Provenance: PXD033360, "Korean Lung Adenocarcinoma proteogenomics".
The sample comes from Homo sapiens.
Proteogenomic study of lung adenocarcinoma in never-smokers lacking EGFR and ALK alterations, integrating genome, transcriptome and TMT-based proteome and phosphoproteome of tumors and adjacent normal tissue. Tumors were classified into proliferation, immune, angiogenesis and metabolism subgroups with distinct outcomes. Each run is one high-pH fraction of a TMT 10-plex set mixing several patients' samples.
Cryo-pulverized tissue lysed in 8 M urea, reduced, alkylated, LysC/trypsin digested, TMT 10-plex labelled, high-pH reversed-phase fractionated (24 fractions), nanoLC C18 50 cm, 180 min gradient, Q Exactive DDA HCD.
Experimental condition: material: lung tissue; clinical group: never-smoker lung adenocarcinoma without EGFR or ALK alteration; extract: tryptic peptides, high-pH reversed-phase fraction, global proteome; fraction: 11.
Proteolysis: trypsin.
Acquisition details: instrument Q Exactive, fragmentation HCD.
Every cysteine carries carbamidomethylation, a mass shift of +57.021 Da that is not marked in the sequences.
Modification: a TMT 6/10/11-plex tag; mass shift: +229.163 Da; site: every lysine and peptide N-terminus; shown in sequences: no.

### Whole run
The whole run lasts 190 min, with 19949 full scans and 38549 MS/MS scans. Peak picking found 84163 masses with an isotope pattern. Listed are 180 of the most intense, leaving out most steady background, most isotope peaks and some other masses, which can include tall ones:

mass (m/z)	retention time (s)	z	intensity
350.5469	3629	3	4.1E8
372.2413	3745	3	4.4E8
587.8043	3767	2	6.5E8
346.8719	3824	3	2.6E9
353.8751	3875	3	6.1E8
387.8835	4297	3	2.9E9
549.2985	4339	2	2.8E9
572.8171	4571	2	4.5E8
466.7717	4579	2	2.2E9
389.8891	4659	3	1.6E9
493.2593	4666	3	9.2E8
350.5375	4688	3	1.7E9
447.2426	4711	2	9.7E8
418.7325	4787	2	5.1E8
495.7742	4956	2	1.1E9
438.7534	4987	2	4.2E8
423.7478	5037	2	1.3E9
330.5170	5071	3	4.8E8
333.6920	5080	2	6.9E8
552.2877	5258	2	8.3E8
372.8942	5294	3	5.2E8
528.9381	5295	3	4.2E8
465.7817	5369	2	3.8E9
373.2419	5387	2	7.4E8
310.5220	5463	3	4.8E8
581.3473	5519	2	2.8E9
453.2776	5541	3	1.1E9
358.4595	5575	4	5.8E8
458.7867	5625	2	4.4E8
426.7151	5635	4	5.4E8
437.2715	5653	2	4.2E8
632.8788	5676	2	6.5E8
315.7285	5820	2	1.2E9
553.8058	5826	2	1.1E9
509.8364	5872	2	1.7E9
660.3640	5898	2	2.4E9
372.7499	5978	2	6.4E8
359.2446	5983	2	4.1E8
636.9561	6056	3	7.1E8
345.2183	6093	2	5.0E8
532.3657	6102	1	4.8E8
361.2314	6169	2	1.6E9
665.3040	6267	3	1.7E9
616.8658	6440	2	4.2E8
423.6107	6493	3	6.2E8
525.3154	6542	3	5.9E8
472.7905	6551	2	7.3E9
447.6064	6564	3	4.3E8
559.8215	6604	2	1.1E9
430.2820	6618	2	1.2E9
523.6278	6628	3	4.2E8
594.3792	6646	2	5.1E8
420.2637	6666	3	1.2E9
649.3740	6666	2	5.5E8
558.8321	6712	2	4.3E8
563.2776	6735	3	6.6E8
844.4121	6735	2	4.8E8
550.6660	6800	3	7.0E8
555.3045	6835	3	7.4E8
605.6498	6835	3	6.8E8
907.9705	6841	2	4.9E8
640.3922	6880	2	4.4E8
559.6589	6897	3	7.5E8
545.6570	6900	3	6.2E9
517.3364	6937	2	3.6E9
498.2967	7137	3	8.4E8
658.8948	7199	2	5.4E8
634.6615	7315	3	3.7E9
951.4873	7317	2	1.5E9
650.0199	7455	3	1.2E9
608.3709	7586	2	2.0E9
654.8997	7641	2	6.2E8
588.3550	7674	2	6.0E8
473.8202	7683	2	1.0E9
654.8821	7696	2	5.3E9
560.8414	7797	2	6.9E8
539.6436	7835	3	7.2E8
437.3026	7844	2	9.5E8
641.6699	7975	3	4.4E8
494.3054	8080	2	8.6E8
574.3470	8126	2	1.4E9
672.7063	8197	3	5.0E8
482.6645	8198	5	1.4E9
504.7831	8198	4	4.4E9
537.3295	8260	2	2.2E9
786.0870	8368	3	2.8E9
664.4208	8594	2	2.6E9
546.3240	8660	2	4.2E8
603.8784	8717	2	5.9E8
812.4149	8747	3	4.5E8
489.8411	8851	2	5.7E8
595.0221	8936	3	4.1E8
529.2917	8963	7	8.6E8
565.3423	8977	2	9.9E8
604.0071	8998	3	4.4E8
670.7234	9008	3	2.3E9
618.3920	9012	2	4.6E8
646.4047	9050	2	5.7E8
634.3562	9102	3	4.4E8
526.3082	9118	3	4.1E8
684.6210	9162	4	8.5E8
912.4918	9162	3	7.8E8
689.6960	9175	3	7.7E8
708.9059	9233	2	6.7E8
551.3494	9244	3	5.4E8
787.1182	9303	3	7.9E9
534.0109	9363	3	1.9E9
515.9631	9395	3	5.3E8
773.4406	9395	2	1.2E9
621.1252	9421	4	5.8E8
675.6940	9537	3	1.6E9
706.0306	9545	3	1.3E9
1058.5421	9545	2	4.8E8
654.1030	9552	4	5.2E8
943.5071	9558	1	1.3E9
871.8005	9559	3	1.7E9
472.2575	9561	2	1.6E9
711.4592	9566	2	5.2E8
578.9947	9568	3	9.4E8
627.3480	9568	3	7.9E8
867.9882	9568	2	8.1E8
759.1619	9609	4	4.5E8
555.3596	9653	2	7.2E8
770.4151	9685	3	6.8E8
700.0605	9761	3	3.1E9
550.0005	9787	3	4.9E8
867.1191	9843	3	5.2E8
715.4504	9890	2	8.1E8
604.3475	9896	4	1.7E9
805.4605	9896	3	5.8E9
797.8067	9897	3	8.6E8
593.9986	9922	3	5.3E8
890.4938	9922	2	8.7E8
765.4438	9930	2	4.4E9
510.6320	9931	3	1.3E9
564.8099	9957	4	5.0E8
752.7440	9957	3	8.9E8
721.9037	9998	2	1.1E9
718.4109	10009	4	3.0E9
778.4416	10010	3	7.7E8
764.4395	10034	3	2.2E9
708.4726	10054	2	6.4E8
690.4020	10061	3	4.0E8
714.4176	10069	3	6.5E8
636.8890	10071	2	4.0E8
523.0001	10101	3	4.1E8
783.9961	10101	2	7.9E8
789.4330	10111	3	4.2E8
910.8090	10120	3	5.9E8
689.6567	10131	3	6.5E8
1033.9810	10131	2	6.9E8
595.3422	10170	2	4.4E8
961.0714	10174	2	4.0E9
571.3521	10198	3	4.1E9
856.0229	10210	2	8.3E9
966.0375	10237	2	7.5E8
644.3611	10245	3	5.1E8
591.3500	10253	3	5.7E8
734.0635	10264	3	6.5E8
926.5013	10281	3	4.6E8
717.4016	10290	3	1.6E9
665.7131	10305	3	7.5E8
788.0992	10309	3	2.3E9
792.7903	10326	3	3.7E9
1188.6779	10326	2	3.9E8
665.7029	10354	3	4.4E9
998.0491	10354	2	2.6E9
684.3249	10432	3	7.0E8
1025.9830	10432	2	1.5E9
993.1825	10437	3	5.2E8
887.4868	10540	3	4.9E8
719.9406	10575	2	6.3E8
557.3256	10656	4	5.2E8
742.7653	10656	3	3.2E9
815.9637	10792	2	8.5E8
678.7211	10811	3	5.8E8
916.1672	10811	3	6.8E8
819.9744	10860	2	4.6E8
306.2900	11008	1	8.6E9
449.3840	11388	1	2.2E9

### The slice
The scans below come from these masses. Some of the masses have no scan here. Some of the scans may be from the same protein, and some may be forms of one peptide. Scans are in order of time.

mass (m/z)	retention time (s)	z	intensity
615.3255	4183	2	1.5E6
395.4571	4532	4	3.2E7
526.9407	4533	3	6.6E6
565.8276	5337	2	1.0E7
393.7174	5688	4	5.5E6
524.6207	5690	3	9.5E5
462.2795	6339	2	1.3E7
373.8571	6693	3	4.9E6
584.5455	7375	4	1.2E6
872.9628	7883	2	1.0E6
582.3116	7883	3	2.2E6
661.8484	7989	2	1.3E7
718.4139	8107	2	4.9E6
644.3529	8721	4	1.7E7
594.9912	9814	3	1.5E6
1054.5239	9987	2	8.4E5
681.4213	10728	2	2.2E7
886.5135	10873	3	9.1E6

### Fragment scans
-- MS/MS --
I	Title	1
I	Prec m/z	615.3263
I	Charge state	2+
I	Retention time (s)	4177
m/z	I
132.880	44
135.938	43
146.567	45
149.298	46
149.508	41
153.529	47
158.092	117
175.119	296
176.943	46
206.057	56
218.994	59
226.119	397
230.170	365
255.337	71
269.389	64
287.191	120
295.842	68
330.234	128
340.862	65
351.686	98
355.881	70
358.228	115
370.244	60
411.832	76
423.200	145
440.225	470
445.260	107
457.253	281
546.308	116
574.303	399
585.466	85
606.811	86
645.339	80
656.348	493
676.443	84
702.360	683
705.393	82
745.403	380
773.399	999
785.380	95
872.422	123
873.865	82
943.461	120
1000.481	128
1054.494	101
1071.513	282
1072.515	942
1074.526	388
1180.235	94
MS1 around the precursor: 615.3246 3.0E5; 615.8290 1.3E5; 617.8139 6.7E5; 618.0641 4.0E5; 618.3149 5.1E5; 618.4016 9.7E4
Possible peptides:
1. GASQ[Deamidated]AGAPQGR: confident, 99%
Explained peaks: y(1)-NH3 at 158.092, y(1) at 175.119, int. PQ at 226.119, whole tag at 230.170, b(1) at 287.191, a(2) at 330.234, b(2) at 358.228, y(4)-NH3 at 440.225, b(3) at 445.260, y(4) at 457.253, a(4) at 546.308, b(4) at 574.303, p-NH3 2+ at 606.811, b(5) at 645.339, y(7) at 656.348, b(6) at 702.360, a(7) at 745.403, b(7) at 773.399, y(9) at 872.422, y(10) at 943.461

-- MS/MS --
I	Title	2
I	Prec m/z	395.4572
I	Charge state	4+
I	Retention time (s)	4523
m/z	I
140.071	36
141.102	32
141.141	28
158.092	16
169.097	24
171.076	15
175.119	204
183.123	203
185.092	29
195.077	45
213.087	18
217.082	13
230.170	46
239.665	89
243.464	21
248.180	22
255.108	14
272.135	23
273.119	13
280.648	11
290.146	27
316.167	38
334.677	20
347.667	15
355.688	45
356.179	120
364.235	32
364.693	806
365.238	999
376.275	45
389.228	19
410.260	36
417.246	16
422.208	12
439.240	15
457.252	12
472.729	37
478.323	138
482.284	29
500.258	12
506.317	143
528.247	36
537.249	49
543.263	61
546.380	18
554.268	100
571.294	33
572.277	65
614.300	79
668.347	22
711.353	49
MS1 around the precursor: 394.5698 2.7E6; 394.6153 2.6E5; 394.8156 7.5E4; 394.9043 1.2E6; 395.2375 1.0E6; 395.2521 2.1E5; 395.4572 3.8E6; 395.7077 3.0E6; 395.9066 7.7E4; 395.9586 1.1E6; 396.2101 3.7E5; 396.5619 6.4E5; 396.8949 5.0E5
Possible peptides:
1. YIETDPANRDR: confident, 99%
Explained peaks: int. PA-CO at 141.102, y(1)-NH3 at 158.092, int. PA at 169.097, y(1) at 175.119, int. DP-CO at 185.092, int. DP at 213.087, int. TD at 217.082, whole tag at 230.170, y(6) 3+ at 243.464, y(2)-H2O at 272.135, y(2)-NH3 at 273.119, y(4) 2+ at 280.648, y(2) at 290.146, y(5) 2+ at 316.167, y(6)-H2O 2+ at 355.688, y(6)-NH3 2+ at 356.179, y(6) 2+ at 364.693, a(1) at 365.238, y(7) 2+ at 422.208, int. PANR at 439.240, y(8) 2+ at 472.729, a(2) at 478.323, b(2) at 506.317, y(9)-H2O 2+ at 528.247, y(9) 2+ at 537.249, y(4)-NH3 at 543.263, int. PANRD at 554.268, y(5)-NH3 at 614.300, y(6)-NH3 at 711.353

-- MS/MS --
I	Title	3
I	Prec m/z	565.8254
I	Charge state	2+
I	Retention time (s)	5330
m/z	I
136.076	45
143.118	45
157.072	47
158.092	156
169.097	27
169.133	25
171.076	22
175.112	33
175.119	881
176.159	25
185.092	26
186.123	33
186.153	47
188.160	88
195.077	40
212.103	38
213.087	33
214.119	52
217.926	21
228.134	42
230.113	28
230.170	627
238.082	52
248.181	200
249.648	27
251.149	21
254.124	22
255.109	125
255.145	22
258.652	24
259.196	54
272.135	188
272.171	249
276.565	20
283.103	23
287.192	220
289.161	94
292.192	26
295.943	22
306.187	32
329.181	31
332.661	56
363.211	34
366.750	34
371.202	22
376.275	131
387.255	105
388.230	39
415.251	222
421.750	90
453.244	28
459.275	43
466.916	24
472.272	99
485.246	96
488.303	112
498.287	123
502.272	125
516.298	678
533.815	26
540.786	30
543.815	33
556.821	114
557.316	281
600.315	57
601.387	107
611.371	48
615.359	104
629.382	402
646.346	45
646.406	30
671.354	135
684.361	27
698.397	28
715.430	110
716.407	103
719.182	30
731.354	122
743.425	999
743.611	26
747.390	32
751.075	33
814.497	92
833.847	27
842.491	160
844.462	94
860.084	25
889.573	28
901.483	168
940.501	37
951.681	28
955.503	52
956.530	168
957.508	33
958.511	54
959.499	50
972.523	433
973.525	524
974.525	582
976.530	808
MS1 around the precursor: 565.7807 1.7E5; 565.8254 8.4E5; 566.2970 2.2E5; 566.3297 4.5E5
Possible peptides:
1. GQTLNVNR: confident, 99%
Explained peaks: y(1)-NH3 at 158.092, y(1) at 175.119, int. NV-CO at 186.123, int. QT-H2O at 212.103, int. NV at 214.119, int. LN at 228.134, int. QT at 230.113, whole tag at 230.170, a(1) at 259.196, y(2)-NH3 at 272.135, b(1) at 287.192, y(2) at 289.161, int. TLN at 329.181, y(3)-NH3 at 371.202, a(2) at 387.255, y(3) at 388.230, b(2) at 415.251, y(4)-NH3 at 485.246, a(3) at 488.303, b(3)-H2O at 498.287, y(4) at 502.272, b(3) at 516.298, p-H2O 2+ at 556.821, p-NH3 2+ at 557.316, a(4) at 601.387, b(4)-H2O at 611.371, y(5) at 615.359, b(4) at 629.382, y(6)-H2O at 698.397, a(5) at 715.430, y(6) at 716.407, b(5) at 743.425, a(6) at 814.497, b(6) at 842.491, y(7) at 844.462, b(7) at 956.530

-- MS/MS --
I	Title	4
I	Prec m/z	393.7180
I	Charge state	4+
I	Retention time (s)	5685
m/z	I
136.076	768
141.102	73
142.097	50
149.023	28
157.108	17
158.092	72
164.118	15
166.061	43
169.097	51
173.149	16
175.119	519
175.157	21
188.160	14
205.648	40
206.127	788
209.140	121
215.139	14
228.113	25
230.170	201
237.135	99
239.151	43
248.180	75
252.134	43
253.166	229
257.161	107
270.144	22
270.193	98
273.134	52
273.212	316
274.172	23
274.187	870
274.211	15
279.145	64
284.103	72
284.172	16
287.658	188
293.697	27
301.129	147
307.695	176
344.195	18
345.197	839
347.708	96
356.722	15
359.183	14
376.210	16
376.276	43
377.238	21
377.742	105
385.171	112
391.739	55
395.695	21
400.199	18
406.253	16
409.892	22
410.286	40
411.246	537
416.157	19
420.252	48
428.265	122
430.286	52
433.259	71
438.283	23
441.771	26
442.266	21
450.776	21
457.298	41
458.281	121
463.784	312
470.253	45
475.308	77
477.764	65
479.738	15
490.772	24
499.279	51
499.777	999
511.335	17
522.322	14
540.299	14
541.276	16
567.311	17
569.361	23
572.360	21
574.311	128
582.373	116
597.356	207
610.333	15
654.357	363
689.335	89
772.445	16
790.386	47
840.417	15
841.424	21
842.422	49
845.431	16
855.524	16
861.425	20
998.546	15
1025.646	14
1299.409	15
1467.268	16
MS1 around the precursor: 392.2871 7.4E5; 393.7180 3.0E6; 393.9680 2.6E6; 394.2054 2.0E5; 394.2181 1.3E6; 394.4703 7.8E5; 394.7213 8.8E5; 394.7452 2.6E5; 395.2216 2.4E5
Possible peptides:
1. DLRPATDYHVR: confident, 99%
Explained peaks: immonium Y at 136.076, int. PA-CO at 141.102, y(1)-H2O at 157.108, y(1)-NH3 at 158.092, int. PA at 169.097, y(1) at 175.119, y(3) 2+ at 206.127, int. HV-CO at 209.140, whole tag at 230.170, int. HV at 237.135, int. PAT-H2O at 252.134, y(2)-NH3 at 257.161, int. PAT at 270.144, int. LR at 270.193, int. YH-CO at 273.134, y(2) at 274.187, y(4)-NH3 2+ at 279.145, y(4) 2+ at 287.658, int. YH at 301.129, b(3) 2+ at 307.695, b(1) at 345.197, b(4)-NH3 2+ at 347.708, int. PATD at 385.171, b(5) 2+ at 391.739, y(6) 2+ at 395.695, int. YHV at 400.199, y(10) 3+ at 409.892, y(3) at 411.246, int. DYH at 416.157, a(2) at 430.286, b(6)-H2O 2+ at 433.259, int. LRPA at 438.283, b(6) 2+ at 442.266, b(2) at 458.281, y(8) 2+ at 479.738, b(7)-H2O 2+ at 490.772, b(7) 2+ at 499.777, y(4) at 574.311, b(3)-NH3 at 597.356, y(5) at 689.335, y(6) at 790.386, y(7) at 861.425, b(7) at 998.546

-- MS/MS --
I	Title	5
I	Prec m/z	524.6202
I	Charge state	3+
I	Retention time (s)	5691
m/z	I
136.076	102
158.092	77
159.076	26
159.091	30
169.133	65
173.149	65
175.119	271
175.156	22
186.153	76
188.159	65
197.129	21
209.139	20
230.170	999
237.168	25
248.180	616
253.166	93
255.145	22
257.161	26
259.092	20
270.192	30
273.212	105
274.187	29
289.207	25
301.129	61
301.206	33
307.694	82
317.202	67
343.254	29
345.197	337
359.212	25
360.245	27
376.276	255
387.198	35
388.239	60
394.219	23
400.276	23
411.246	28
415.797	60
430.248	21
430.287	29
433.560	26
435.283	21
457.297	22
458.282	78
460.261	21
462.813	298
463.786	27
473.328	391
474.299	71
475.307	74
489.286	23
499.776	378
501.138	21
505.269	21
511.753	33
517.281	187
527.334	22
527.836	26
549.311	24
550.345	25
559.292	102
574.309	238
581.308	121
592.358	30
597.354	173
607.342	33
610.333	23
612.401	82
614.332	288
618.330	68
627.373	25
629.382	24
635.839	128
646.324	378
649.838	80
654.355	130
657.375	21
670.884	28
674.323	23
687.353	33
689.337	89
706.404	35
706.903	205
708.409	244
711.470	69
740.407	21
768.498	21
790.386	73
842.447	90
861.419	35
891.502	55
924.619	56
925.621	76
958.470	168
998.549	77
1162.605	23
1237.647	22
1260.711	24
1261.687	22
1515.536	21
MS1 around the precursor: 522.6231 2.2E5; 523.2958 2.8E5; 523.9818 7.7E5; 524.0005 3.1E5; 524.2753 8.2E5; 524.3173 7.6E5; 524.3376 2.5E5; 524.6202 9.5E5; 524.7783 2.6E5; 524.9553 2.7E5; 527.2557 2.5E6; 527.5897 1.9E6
Same neutral mass as scan 4, in a different charge state and at about the same time. Recurring here: scan 4's b(7) 2+, y(1), y(2), y(3), y(4), y(5), y(6) and y(7).
Possible peptides:
1. DLRPATDYHVR: confident, 99%
Explained peaks: immonium Y at 136.076, y(1)-NH3 at 158.092, y(1) at 175.119, whole tag at 230.170, y(2)-NH3 at 257.161, y(2) at 274.187, b(3) 2+ at 307.694, a(1) at 317.202, b(1) at 345.197, y(3)-NH3 at 394.219, y(3) at 411.246, a(2) at 430.287, b(2) at 458.282, b(7) 2+ at 499.776, y(4) at 574.309, b(8) 2+ at 581.308, b(3)-NH3 at 597.354, y(10) 2+ at 614.332, b(9) 2+ at 649.838, y(5) at 689.337, y(6) at 790.386, y(7) at 861.419, y(8) at 958.470, b(7) at 998.549
Looks chimeric with: SAEEPVVRPK (3+), giving y(1) at 376.276, b(2) at 388.239, y(2) at 473.328, b(3) at 517.281, b(4) at 646.324, b(6) at 842.447, y(6) at 924.619

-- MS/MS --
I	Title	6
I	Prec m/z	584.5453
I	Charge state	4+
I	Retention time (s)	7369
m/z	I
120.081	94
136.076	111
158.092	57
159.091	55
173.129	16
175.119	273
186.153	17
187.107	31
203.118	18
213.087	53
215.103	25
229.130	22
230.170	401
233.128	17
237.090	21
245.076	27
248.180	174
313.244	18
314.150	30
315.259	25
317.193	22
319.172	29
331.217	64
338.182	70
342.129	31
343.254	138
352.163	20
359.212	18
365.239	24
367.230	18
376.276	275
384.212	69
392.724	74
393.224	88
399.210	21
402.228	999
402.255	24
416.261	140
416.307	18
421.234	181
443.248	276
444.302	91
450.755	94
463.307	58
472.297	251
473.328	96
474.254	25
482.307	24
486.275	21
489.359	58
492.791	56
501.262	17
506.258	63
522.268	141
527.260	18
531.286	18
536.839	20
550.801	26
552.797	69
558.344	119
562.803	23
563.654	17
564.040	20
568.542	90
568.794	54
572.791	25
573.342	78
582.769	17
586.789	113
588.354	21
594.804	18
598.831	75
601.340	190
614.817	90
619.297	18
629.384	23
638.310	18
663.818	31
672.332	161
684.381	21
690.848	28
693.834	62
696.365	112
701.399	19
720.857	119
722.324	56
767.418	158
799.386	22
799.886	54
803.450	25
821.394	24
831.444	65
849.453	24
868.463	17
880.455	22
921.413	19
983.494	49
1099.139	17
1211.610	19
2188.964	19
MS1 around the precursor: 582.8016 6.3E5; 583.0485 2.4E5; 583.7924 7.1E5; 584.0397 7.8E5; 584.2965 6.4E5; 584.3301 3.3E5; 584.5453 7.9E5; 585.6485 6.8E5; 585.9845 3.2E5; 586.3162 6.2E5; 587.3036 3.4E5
Possible peptides:
1. LEEM[Oxidation]FPDEVDTPRDVAAR: fairly confident, 90%
Explained peaks: immonium F at 120.081, y(1)-NH3 at 158.092, y(1) at 175.119, y(2)-NH3 at 229.130, whole tag at 230.170, a(1) at 315.259, y(3) at 317.193, int. PDE at 342.129, b(1) at 343.254, y(7)-NH3 2+ at 384.212, y(7) 2+ at 392.724, y(4) at 416.261, y(8) 2+ at 443.248, a(2) at 444.302, b(2) at 472.297, y(5) at 531.286, p-CH4SO 4+ at 568.542, p-CH4SO 4+ 13C at 568.794, a(3) at 573.342, b(3) at 601.340, y(11) 2+ at 614.817, y(12)-NH3 2+ at 663.818, y(12) 2+ at 672.332, b(4)-CH4SO at 684.381, y(13) 2+ at 720.857, y(7)-NH3 at 767.418, b(5)-CH4SO at 831.444, y(8)-NH3 at 868.463, y(9)-NH3 at 983.494, y(11)-NH3 at 1211.610

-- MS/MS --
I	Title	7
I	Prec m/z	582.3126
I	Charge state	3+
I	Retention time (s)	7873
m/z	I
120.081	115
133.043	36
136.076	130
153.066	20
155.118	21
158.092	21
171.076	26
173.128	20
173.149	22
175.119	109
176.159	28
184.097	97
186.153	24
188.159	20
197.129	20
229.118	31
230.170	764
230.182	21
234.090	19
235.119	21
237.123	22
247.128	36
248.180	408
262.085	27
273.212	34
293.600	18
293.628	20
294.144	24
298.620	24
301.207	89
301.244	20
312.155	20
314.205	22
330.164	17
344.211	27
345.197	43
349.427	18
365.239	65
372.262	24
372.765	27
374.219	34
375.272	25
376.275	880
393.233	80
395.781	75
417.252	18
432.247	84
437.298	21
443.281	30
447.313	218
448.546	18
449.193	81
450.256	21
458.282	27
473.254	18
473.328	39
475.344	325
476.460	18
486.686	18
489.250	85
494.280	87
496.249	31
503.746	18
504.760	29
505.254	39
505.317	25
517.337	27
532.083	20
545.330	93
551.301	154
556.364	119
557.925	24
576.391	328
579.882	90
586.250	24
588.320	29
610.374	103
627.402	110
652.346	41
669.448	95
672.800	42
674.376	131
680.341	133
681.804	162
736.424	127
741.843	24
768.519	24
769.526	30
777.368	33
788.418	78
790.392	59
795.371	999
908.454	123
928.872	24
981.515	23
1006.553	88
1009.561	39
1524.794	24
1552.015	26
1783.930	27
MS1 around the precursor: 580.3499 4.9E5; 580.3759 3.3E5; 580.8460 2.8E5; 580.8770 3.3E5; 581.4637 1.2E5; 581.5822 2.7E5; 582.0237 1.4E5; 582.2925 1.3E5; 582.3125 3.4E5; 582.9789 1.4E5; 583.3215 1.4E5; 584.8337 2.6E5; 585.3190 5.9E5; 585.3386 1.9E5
Possible peptides:
1. YTGEDLTCTVK: confident, 99%
Explained peaks: immonium C(cam) at 133.043, immonium Y at 136.076, int. DL at 229.118, whole tag at 230.170, int. TC-CO at 234.090, int. TC at 262.085, int. DLT-H2O at 312.155, int. DLT at 330.164, a(1) at 365.239, y(1) at 376.275, b(1) at 393.233, y(2) at 475.344, b(2) at 494.280, b(3) at 551.301, y(3) at 576.391, a(4) at 652.346, b(4) at 680.341, y(4) at 736.424, b(5)-H2O at 777.368, b(5) at 795.371, b(6) at 908.454
Looks chimeric with: NVLLVTQHYAK (3+), giving b(2) at 443.281, y(2) at 447.313, b(3) at 556.364, y(3) at 610.374, b(4) at 669.448, b(5) at 768.519

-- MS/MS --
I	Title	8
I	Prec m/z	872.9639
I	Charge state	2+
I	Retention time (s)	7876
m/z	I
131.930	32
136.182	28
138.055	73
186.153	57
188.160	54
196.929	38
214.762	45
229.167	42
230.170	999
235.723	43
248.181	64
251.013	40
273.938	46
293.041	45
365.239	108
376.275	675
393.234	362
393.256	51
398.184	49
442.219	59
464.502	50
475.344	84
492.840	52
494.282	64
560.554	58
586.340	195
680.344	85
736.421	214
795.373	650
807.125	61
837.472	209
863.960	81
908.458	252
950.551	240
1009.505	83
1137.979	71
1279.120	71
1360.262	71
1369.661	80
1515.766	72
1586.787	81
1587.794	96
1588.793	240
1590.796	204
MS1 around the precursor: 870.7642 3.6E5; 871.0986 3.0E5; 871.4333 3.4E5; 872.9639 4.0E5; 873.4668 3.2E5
Same neutral mass as scan 7, at another charge and at about the same time. The peaks in common include that scan's b(1), b(2), b(4), b(5), b(6), y(1), y(2) and y(4).
Possible peptides:
1. YTGEDLTCTVK: confident, 99%
Explained peaks: whole tag at 230.170, a(1) at 365.239, y(1) at 376.275, b(1) at 393.234, y(2) at 475.344, b(2) at 494.282, b(4) at 680.344, y(4) at 736.421, b(5) at 795.373, y(5) at 837.472, p-H2O 2+ at 863.960, b(6) at 908.458, y(6) at 950.551, b(7) at 1009.505, b(10) at 1369.661

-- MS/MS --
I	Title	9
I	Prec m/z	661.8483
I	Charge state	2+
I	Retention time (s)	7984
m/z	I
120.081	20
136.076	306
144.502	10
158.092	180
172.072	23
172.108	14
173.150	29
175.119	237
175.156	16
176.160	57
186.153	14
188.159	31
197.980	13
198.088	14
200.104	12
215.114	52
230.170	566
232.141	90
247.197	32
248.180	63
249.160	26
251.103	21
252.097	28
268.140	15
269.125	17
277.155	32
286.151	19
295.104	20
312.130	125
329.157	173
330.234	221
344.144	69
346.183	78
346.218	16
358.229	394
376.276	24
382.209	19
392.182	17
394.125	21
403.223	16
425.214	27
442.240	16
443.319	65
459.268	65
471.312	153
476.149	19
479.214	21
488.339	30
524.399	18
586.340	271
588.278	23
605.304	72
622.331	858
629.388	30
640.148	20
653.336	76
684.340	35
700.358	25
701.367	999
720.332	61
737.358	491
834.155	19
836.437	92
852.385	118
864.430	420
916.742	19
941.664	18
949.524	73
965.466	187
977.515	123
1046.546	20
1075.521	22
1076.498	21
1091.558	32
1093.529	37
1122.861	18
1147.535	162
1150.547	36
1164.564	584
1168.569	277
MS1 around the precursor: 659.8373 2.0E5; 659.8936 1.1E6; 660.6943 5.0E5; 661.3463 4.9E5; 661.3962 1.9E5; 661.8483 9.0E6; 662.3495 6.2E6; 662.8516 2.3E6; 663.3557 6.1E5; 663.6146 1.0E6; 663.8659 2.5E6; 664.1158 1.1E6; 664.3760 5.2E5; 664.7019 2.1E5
Possible peptides:
1. QLDDYLNGR: confident, 99%
Explained peaks: immonium Y at 136.076, y(1)-NH3 at 158.092, int. NG at 172.072, y(1) at 175.119, y(2)-NH3 at 215.114, whole tag at 230.170, y(2) at 232.141, int. YL-CO at 249.160, int. YL at 277.155, y(3)-NH3 at 329.157, a(1) at 330.234, int. LDD at 344.144, y(3) at 346.183, b(1) at 358.229, int. DYL at 392.182, int. DDY at 394.125, y(4)-NH3 at 442.240, a(2) at 443.319, y(4) at 459.268, b(2) at 471.312, b(3) at 586.340, y(5)-NH3 at 605.304, y(5) at 622.331, p-NH3 2+ at 653.336, b(4)-NH3 at 684.340, b(4) at 701.367, y(6)-NH3 at 720.332, y(6) at 737.358, a(5) at 836.437, y(7) at 852.385, b(5) at 864.430, a(6) at 949.524, y(8) at 965.466, b(6) at 977.515, b(7) at 1091.558

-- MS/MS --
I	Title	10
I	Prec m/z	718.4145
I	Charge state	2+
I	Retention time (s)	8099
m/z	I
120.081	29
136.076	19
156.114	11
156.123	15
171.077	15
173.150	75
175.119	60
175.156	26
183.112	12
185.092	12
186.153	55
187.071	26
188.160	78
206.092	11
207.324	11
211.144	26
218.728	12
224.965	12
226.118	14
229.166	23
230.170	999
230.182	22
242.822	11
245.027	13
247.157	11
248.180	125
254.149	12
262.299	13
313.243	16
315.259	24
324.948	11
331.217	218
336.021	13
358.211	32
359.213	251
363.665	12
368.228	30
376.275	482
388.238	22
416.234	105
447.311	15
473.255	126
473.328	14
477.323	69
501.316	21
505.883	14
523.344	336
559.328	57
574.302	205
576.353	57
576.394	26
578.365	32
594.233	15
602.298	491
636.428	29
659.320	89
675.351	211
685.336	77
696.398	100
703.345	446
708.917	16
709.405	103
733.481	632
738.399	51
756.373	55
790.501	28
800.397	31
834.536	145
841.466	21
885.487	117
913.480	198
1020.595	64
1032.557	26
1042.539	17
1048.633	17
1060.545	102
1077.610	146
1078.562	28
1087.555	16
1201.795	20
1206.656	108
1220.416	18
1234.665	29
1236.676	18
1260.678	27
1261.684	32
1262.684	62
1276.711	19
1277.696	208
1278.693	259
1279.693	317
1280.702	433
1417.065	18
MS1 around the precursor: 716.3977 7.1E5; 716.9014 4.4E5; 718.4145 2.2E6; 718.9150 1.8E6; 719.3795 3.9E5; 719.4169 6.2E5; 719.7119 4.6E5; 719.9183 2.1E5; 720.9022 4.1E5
Possible peptides:
1. EGGETPLFK: leaning, 65%
2. EGGETPIFK: doubtful, 30%
Explained peaks under the best match: immonium F at 120.081, int. GE at 187.071, int. PL at 211.144, whole tag at 230.170, a(1) at 331.217, int. PLF at 358.211, b(1) at 359.213, y(1) at 376.275, a(2) at 388.238, b(2) at 416.234, b(3) at 473.255, y(2) at 523.344, a(4) at 574.302, b(4) at 602.298, y(3) at 636.428, a(5) at 675.351, b(5)-H2O at 685.336, b(5) at 703.345, p-H2O 2+ at 709.405, y(4) at 733.481, b(6) at 800.397, y(5) at 834.536, a(7) at 885.487, b(7) at 913.480, y(7) at 1020.595, a(8) at 1032.557, b(8)-H2O at 1042.539, b(8) at 1060.545, y(8) at 1077.610

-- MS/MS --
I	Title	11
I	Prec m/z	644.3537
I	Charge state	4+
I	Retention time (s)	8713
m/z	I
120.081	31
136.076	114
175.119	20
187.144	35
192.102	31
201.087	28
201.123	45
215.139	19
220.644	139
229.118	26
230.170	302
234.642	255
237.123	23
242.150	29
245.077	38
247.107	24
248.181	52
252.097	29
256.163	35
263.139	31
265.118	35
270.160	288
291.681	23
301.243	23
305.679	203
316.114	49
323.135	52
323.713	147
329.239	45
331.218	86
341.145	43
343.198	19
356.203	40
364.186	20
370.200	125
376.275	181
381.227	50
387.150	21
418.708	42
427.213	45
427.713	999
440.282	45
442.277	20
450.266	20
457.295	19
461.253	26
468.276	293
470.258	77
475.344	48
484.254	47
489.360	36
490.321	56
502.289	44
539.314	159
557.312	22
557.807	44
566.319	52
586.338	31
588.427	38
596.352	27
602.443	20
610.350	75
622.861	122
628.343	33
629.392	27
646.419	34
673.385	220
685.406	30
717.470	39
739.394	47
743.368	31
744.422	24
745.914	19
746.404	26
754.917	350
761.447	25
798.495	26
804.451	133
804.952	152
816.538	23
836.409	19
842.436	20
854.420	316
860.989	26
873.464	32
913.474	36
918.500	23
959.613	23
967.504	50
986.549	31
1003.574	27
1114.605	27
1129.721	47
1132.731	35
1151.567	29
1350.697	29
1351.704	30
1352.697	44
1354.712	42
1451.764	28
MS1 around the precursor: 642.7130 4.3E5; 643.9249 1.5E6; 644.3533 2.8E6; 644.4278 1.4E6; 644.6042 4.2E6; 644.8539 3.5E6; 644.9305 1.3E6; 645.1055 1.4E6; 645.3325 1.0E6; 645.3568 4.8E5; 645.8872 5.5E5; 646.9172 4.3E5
Possible peptides:
1. THAAEDIVYTLQLEDRNK: confident, 99%
Explained peaks: immonium Y at 136.076, int. TL-CO at 187.144, int. AE at 201.087, int. DI-CO at 201.123, int. TL at 215.139, int. DI at 229.118, whole tag at 230.170, b(2) 2+ at 234.642, int. YT-CO at 237.123, int. LQ at 242.150, int. ED at 245.077, int. YT-H2O at 247.107, int. VY at 263.139, int. YT at 265.118, b(3) 2+ at 270.160, b(4) 2+ at 305.679, int. AED at 316.114, y(3) 2+ at 323.713, b(1) at 331.218, int. TLQ at 343.198, int. VYT at 364.186, b(5) 2+ at 370.200, y(1) at 376.275, y(4) 2+ at 381.227, int. AAED at 387.150, b(6)-H2O 2+ at 418.708, b(6) 2+ at 427.713, a(2) at 440.282, b(2)-H2O at 450.266, b(2) at 468.276, b(7) 2+ at 484.254, y(2) at 490.321, y(6) 2+ at 502.289, b(3) at 539.314, y(7)-H2O 2+ at 557.312, y(7)-NH3 2+ at 557.807, y(7) 2+ at 566.319, b(4) at 610.350, y(8) 2+ at 622.861, y(3)-NH3 at 629.392, y(3) at 646.419, y(9) 2+ at 673.385, b(5) at 739.394, y(4)-NH3 at 744.422, y(10)-H2O 2+ at 745.914, y(10)-NH3 2+ at 746.404, y(10) 2+ at 754.917, y(4) at 761.447, y(11) 2+ at 804.451, y(11) 2+ 13C at 804.952, b(6)-H2O at 836.409, b(6) at 854.420, y(12) 2+ at 860.989, y(5)-NH3 at 873.464, y(13) 2+ at 918.500, b(7) at 967.504, y(6)-NH3 at 986.549, y(6) at 1003.574, y(7)-NH3 at 1114.605
Looks chimeric with: VQEVLLK (2+), giving b(2) at 457.295, y(2) at 489.360, b(3) at 586.338, y(3) at 602.443, b(4) at 685.406, b(5) at 798.495

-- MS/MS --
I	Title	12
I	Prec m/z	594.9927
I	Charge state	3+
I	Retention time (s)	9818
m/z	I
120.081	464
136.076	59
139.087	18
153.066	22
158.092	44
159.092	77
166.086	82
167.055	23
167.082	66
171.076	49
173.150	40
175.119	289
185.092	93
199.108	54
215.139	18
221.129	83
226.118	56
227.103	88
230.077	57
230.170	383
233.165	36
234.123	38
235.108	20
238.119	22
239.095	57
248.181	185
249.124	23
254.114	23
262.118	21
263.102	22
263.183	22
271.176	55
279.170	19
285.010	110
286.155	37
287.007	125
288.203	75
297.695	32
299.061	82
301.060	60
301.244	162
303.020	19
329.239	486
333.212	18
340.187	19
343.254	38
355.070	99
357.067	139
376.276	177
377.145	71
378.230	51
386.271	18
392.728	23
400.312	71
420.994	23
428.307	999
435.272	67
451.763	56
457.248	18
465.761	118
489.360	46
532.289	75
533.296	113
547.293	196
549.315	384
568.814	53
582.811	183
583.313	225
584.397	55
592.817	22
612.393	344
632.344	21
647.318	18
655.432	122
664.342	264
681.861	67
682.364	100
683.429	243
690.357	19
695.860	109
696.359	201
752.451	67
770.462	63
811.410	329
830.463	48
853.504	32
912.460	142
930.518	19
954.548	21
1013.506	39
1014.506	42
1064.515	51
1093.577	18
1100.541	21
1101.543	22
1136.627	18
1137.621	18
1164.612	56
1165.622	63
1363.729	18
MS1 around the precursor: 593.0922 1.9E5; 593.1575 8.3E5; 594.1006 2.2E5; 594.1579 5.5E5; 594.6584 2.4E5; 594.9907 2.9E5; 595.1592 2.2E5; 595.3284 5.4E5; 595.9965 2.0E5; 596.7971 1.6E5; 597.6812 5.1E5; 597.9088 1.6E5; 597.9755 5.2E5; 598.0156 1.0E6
Possible peptides:
1. VVPSASTTFDNFLR: confident, 99%
Explained peaks: immonium F at 120.081, y(1)-NH3 at 158.092, int. PS-H2O at 167.082, y(1) at 175.119, int. PS at 185.092, int. TF-CO at 221.129, int. DN at 230.077, whole tag at 230.170, int. NF-CO at 234.123, int. FD-CO at 235.108, int. TF at 249.124, int. NF at 262.118, int. FD at 263.102, y(2)-NH3 at 271.176, y(2) at 288.203, a(1) at 301.244, b(1) at 329.239, int. FDN at 377.145, a(2) at 400.312, b(2) at 428.307, y(3) at 435.272, y(4)-NH3 at 532.289, y(4) at 549.315, a(4) at 584.397, b(4) at 612.393, y(5)-NH3 at 647.318, a(5) at 655.432, y(5) at 664.342, b(5) at 683.429, b(6)-H2O at 752.451, b(6) at 770.462, y(6) at 811.410, b(7)-H2O at 853.504, y(7) at 912.460, b(8)-H2O at 954.548, y(8) at 1013.506, y(8) 13C at 1014.506, y(9) at 1100.541, y(9) 13C at 1101.543

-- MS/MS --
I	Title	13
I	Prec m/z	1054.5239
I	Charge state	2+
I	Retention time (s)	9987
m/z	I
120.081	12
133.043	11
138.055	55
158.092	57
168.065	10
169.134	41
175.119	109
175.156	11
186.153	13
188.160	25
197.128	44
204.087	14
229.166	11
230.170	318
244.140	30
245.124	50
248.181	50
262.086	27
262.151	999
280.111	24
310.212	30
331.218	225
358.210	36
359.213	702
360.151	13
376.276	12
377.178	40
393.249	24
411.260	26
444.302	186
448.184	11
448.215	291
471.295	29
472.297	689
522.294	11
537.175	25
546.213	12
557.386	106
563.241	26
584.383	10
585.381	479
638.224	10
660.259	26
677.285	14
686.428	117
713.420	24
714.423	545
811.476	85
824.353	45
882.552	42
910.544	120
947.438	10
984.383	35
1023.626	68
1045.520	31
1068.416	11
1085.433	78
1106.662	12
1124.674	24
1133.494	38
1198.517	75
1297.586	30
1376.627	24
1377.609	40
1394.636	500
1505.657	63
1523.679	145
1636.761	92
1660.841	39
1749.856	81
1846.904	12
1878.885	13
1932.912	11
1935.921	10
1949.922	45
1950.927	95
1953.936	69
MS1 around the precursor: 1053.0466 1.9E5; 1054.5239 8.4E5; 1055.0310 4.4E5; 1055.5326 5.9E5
Possible peptides:
1. ELIEPVLTCFNDADSR: fairly confident, 90%
Explained peaks: immonium F at 120.081, immonium C(cam) at 133.043, y(1)-NH3 at 158.092, int. PV-CO at 169.134, y(1) at 175.119, int. PV at 197.128, whole tag at 230.170, y(2)-H2O at 244.140, y(2)-NH3 at 245.124, int. TC at 262.086, y(2) at 262.151, int. PVL at 310.212, a(1) at 331.218, b(1) at 359.213, y(3)-NH3 at 360.151, y(3) at 377.178, int. PVLT at 411.260, a(2) at 444.302, int. FNDA at 448.184, y(4) at 448.215, b(2) at 472.297, int. CFND at 537.175, y(5)-NH3 at 546.213, a(3) at 557.386, y(5) at 563.241, b(3) at 585.381, y(6)-NH3 at 660.259, y(6) at 677.285, a(4) at 686.428, b(4) at 714.423, b(5) at 811.476, y(7) at 824.353, a(6) at 882.552, b(6) at 910.544, y(8) at 984.383, b(7) at 1023.626, p-H2O 2+ at 1045.520, y(9) at 1085.433, b(8)-H2O at 1106.662, b(8) at 1124.674, y(10) at 1198.517, y(11) at 1297.586, y(12)-H2O at 1376.627, y(12)-NH3 at 1377.609, y(12) at 1394.636, y(13)-H2O at 1505.657, y(13) at 1523.679, y(14) at 1636.761, b(12) at 1660.841, y(15) at 1749.856, b(14) at 1846.904

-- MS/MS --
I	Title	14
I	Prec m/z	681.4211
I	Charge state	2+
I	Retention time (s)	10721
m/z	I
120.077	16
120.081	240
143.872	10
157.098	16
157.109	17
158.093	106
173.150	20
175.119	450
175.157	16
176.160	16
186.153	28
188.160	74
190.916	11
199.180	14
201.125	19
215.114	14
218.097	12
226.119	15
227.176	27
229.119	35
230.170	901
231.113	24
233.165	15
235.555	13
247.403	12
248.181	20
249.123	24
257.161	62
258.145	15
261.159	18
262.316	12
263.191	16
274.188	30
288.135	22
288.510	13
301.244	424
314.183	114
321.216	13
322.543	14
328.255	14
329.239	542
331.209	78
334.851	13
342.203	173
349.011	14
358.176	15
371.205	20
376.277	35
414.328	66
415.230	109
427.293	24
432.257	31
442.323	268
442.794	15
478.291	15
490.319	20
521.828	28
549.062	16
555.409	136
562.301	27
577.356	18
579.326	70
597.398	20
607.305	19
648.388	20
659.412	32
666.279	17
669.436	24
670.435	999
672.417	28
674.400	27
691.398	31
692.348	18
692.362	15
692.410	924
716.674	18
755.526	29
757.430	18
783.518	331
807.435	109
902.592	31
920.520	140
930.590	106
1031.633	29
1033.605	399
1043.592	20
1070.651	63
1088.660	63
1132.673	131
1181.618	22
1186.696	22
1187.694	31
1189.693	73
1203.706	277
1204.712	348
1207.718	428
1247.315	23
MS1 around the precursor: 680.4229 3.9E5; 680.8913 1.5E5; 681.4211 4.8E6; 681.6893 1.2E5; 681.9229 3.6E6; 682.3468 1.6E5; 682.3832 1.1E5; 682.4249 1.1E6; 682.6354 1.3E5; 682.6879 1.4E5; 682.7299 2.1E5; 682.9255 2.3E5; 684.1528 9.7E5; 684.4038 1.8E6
Possible peptides:
1. VLLDIFTGVR: confident, 99%
Explained peaks: immonium F at 120.081, int. GV at 157.098, y(1)-H2O at 157.109, y(1)-NH3 at 158.093, y(1) at 175.119, int. LL-CO at 199.180, int. LD-CO at 201.125, int. LL at 227.176, int. LD at 229.119, whole tag at 230.170, int. FT-H2O at 231.113, int. IF-CO at 233.165, int. FT at 249.123, y(2)-NH3 at 257.161, int. TGV at 258.145, int. IF at 261.159, y(2) at 274.188, a(1) at 301.244, y(3)-NH3 at 314.183, b(1) at 329.239, y(3) at 331.209, int. LLD at 342.203, a(2) at 414.328, y(4)-NH3 at 415.230, y(4) at 432.257, b(2) at 442.323, b(3) at 555.409, y(5)-NH3 at 562.301, y(5) at 579.326, b(4) at 670.435, p-H2O 2+ at 672.417, y(6)-H2O at 674.400, y(6) at 692.410, a(5) at 755.526, b(5) at 783.518, y(7) at 807.435, a(6) at 902.592, y(8) at 920.520, b(6) at 930.590, b(7) at 1031.633, y(9) at 1033.605, b(8)-H2O at 1070.651, b(8) at 1088.660

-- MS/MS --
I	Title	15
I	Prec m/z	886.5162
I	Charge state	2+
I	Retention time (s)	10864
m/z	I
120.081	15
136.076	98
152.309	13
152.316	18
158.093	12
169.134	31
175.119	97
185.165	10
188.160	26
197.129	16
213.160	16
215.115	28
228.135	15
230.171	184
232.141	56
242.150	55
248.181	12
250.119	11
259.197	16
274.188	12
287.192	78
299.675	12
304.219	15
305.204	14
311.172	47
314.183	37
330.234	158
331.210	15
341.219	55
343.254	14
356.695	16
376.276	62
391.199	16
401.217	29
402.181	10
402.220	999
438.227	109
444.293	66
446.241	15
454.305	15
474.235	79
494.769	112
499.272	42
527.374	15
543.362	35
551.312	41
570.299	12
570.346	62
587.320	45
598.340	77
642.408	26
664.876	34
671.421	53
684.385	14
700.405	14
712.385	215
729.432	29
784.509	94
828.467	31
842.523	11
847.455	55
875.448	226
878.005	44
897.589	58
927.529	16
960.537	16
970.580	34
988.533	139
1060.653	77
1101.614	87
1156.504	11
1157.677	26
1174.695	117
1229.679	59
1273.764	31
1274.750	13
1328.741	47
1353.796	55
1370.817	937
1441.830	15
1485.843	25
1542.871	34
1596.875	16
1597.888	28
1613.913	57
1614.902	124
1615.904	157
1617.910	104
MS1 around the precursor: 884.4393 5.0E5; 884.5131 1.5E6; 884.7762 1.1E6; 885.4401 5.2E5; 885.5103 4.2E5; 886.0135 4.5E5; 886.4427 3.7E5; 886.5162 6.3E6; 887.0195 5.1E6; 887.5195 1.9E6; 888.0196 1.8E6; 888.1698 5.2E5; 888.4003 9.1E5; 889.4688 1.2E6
Possible peptides:
1. GDPVNYILQVLVGR: confident, 99%
Explained peaks: immonium Y at 136.076, y(1)-NH3 at 158.093, int. PV-CO at 169.134, y(1) at 175.119, int. VL-CO at 185.165, int. PV at 197.129, int. VL at 213.160, y(2)-NH3 at 215.115, int. QV at 228.135, whole tag at 230.171, y(2) at 232.141, int. LQ at 242.150, a(1) at 259.197, b(1) at 287.192, int. PVN at 311.172, y(3)-NH3 at 314.183, y(3) at 331.210, int. LQV at 341.219, int. NYI at 391.199, b(2) at 402.220, y(4) at 444.293, int. ILQV at 454.305, int. PVNY at 474.235, b(3) at 499.272, y(5) at 543.362, a(4) at 570.346, int. PVNYI at 587.320, b(4) at 598.340, y(6) at 671.421, a(5) at 684.385, int. PVNYIL at 700.405, b(5) at 712.385, y(7) at 784.509, a(6) at 847.455, b(6) at 875.448, p-NH3 2+ at 878.005, y(8) at 897.589, a(7) at 960.537, b(7) at 988.533, y(9) at 1060.653, b(8) at 1101.614, y(10)-NH3 at 1157.677, y(10) at 1174.695, b(9) at 1229.679, y(11) at 1273.764, b(10) at 1328.741, y(12)-NH3 at 1353.796, y(12) at 1370.817, b(11) at 1441.830, y(13) at 1485.843

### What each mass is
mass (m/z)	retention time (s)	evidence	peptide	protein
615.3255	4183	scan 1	GASQ[Deamidated]AGAPQGR	GSN
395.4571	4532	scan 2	YIETDPANRDR	GSN
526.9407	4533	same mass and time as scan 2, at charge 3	YIETDPANRDR	GSN
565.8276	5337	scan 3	GQTLNVNR	TSR1
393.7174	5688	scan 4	DLRPATDYHVR	FNDC3B
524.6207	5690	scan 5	DLRPATDYHVR	FNDC3B
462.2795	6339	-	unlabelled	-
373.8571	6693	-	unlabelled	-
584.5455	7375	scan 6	LEEM[Oxidation]FPDEVDTPRDVAAR	TSR1
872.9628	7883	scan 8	YTGEDLTCTVK	FNDC3B
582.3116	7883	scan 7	YTGEDLTCTVK	FNDC3B
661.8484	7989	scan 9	QLDDYLNGR	GSN
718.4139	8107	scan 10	EGGETPLFK (I or L uncertain)	GSN (or a close relative)
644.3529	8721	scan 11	THAAEDIVYTLQLEDRNK	FNDC3B
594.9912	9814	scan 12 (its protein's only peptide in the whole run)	VVPSASTTFDNFLR	ADAMDEC1 (rests on one peptide)
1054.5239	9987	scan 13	ELIEPVLTCFNDADSR	VAC14
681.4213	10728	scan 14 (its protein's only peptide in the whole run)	VLLDIFTGVR	LIG3 (rests on one peptide)
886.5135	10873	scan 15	GDPVNYILQVLVGR	FNDC3B

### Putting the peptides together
- Scans 1, 2, 9 and 10: 4 peptides of Gelsolin (GSN, P06396). These scans cover residues 33-43, 134-142, 382-390 and 730-740 of its 782 residues. 1 of the peptides could also come from a close relative.
- Scans 3 and 6: 2 peptides of Pre-rRNA-processing protein TSR1 homolog (TSR1, Q2NL82). These scans cover residues 280-287 and 480-497 of its 804 residues.
- Scans 4, 5, 7, 8, 11 and 15: 4 peptides of Fibronectin type III domain-containing protein 3B (FNDC3B, Q53EP0). These scans cover residues 344-354, 526-536, 985-1002 and 1082-1095 of its 1204 residues.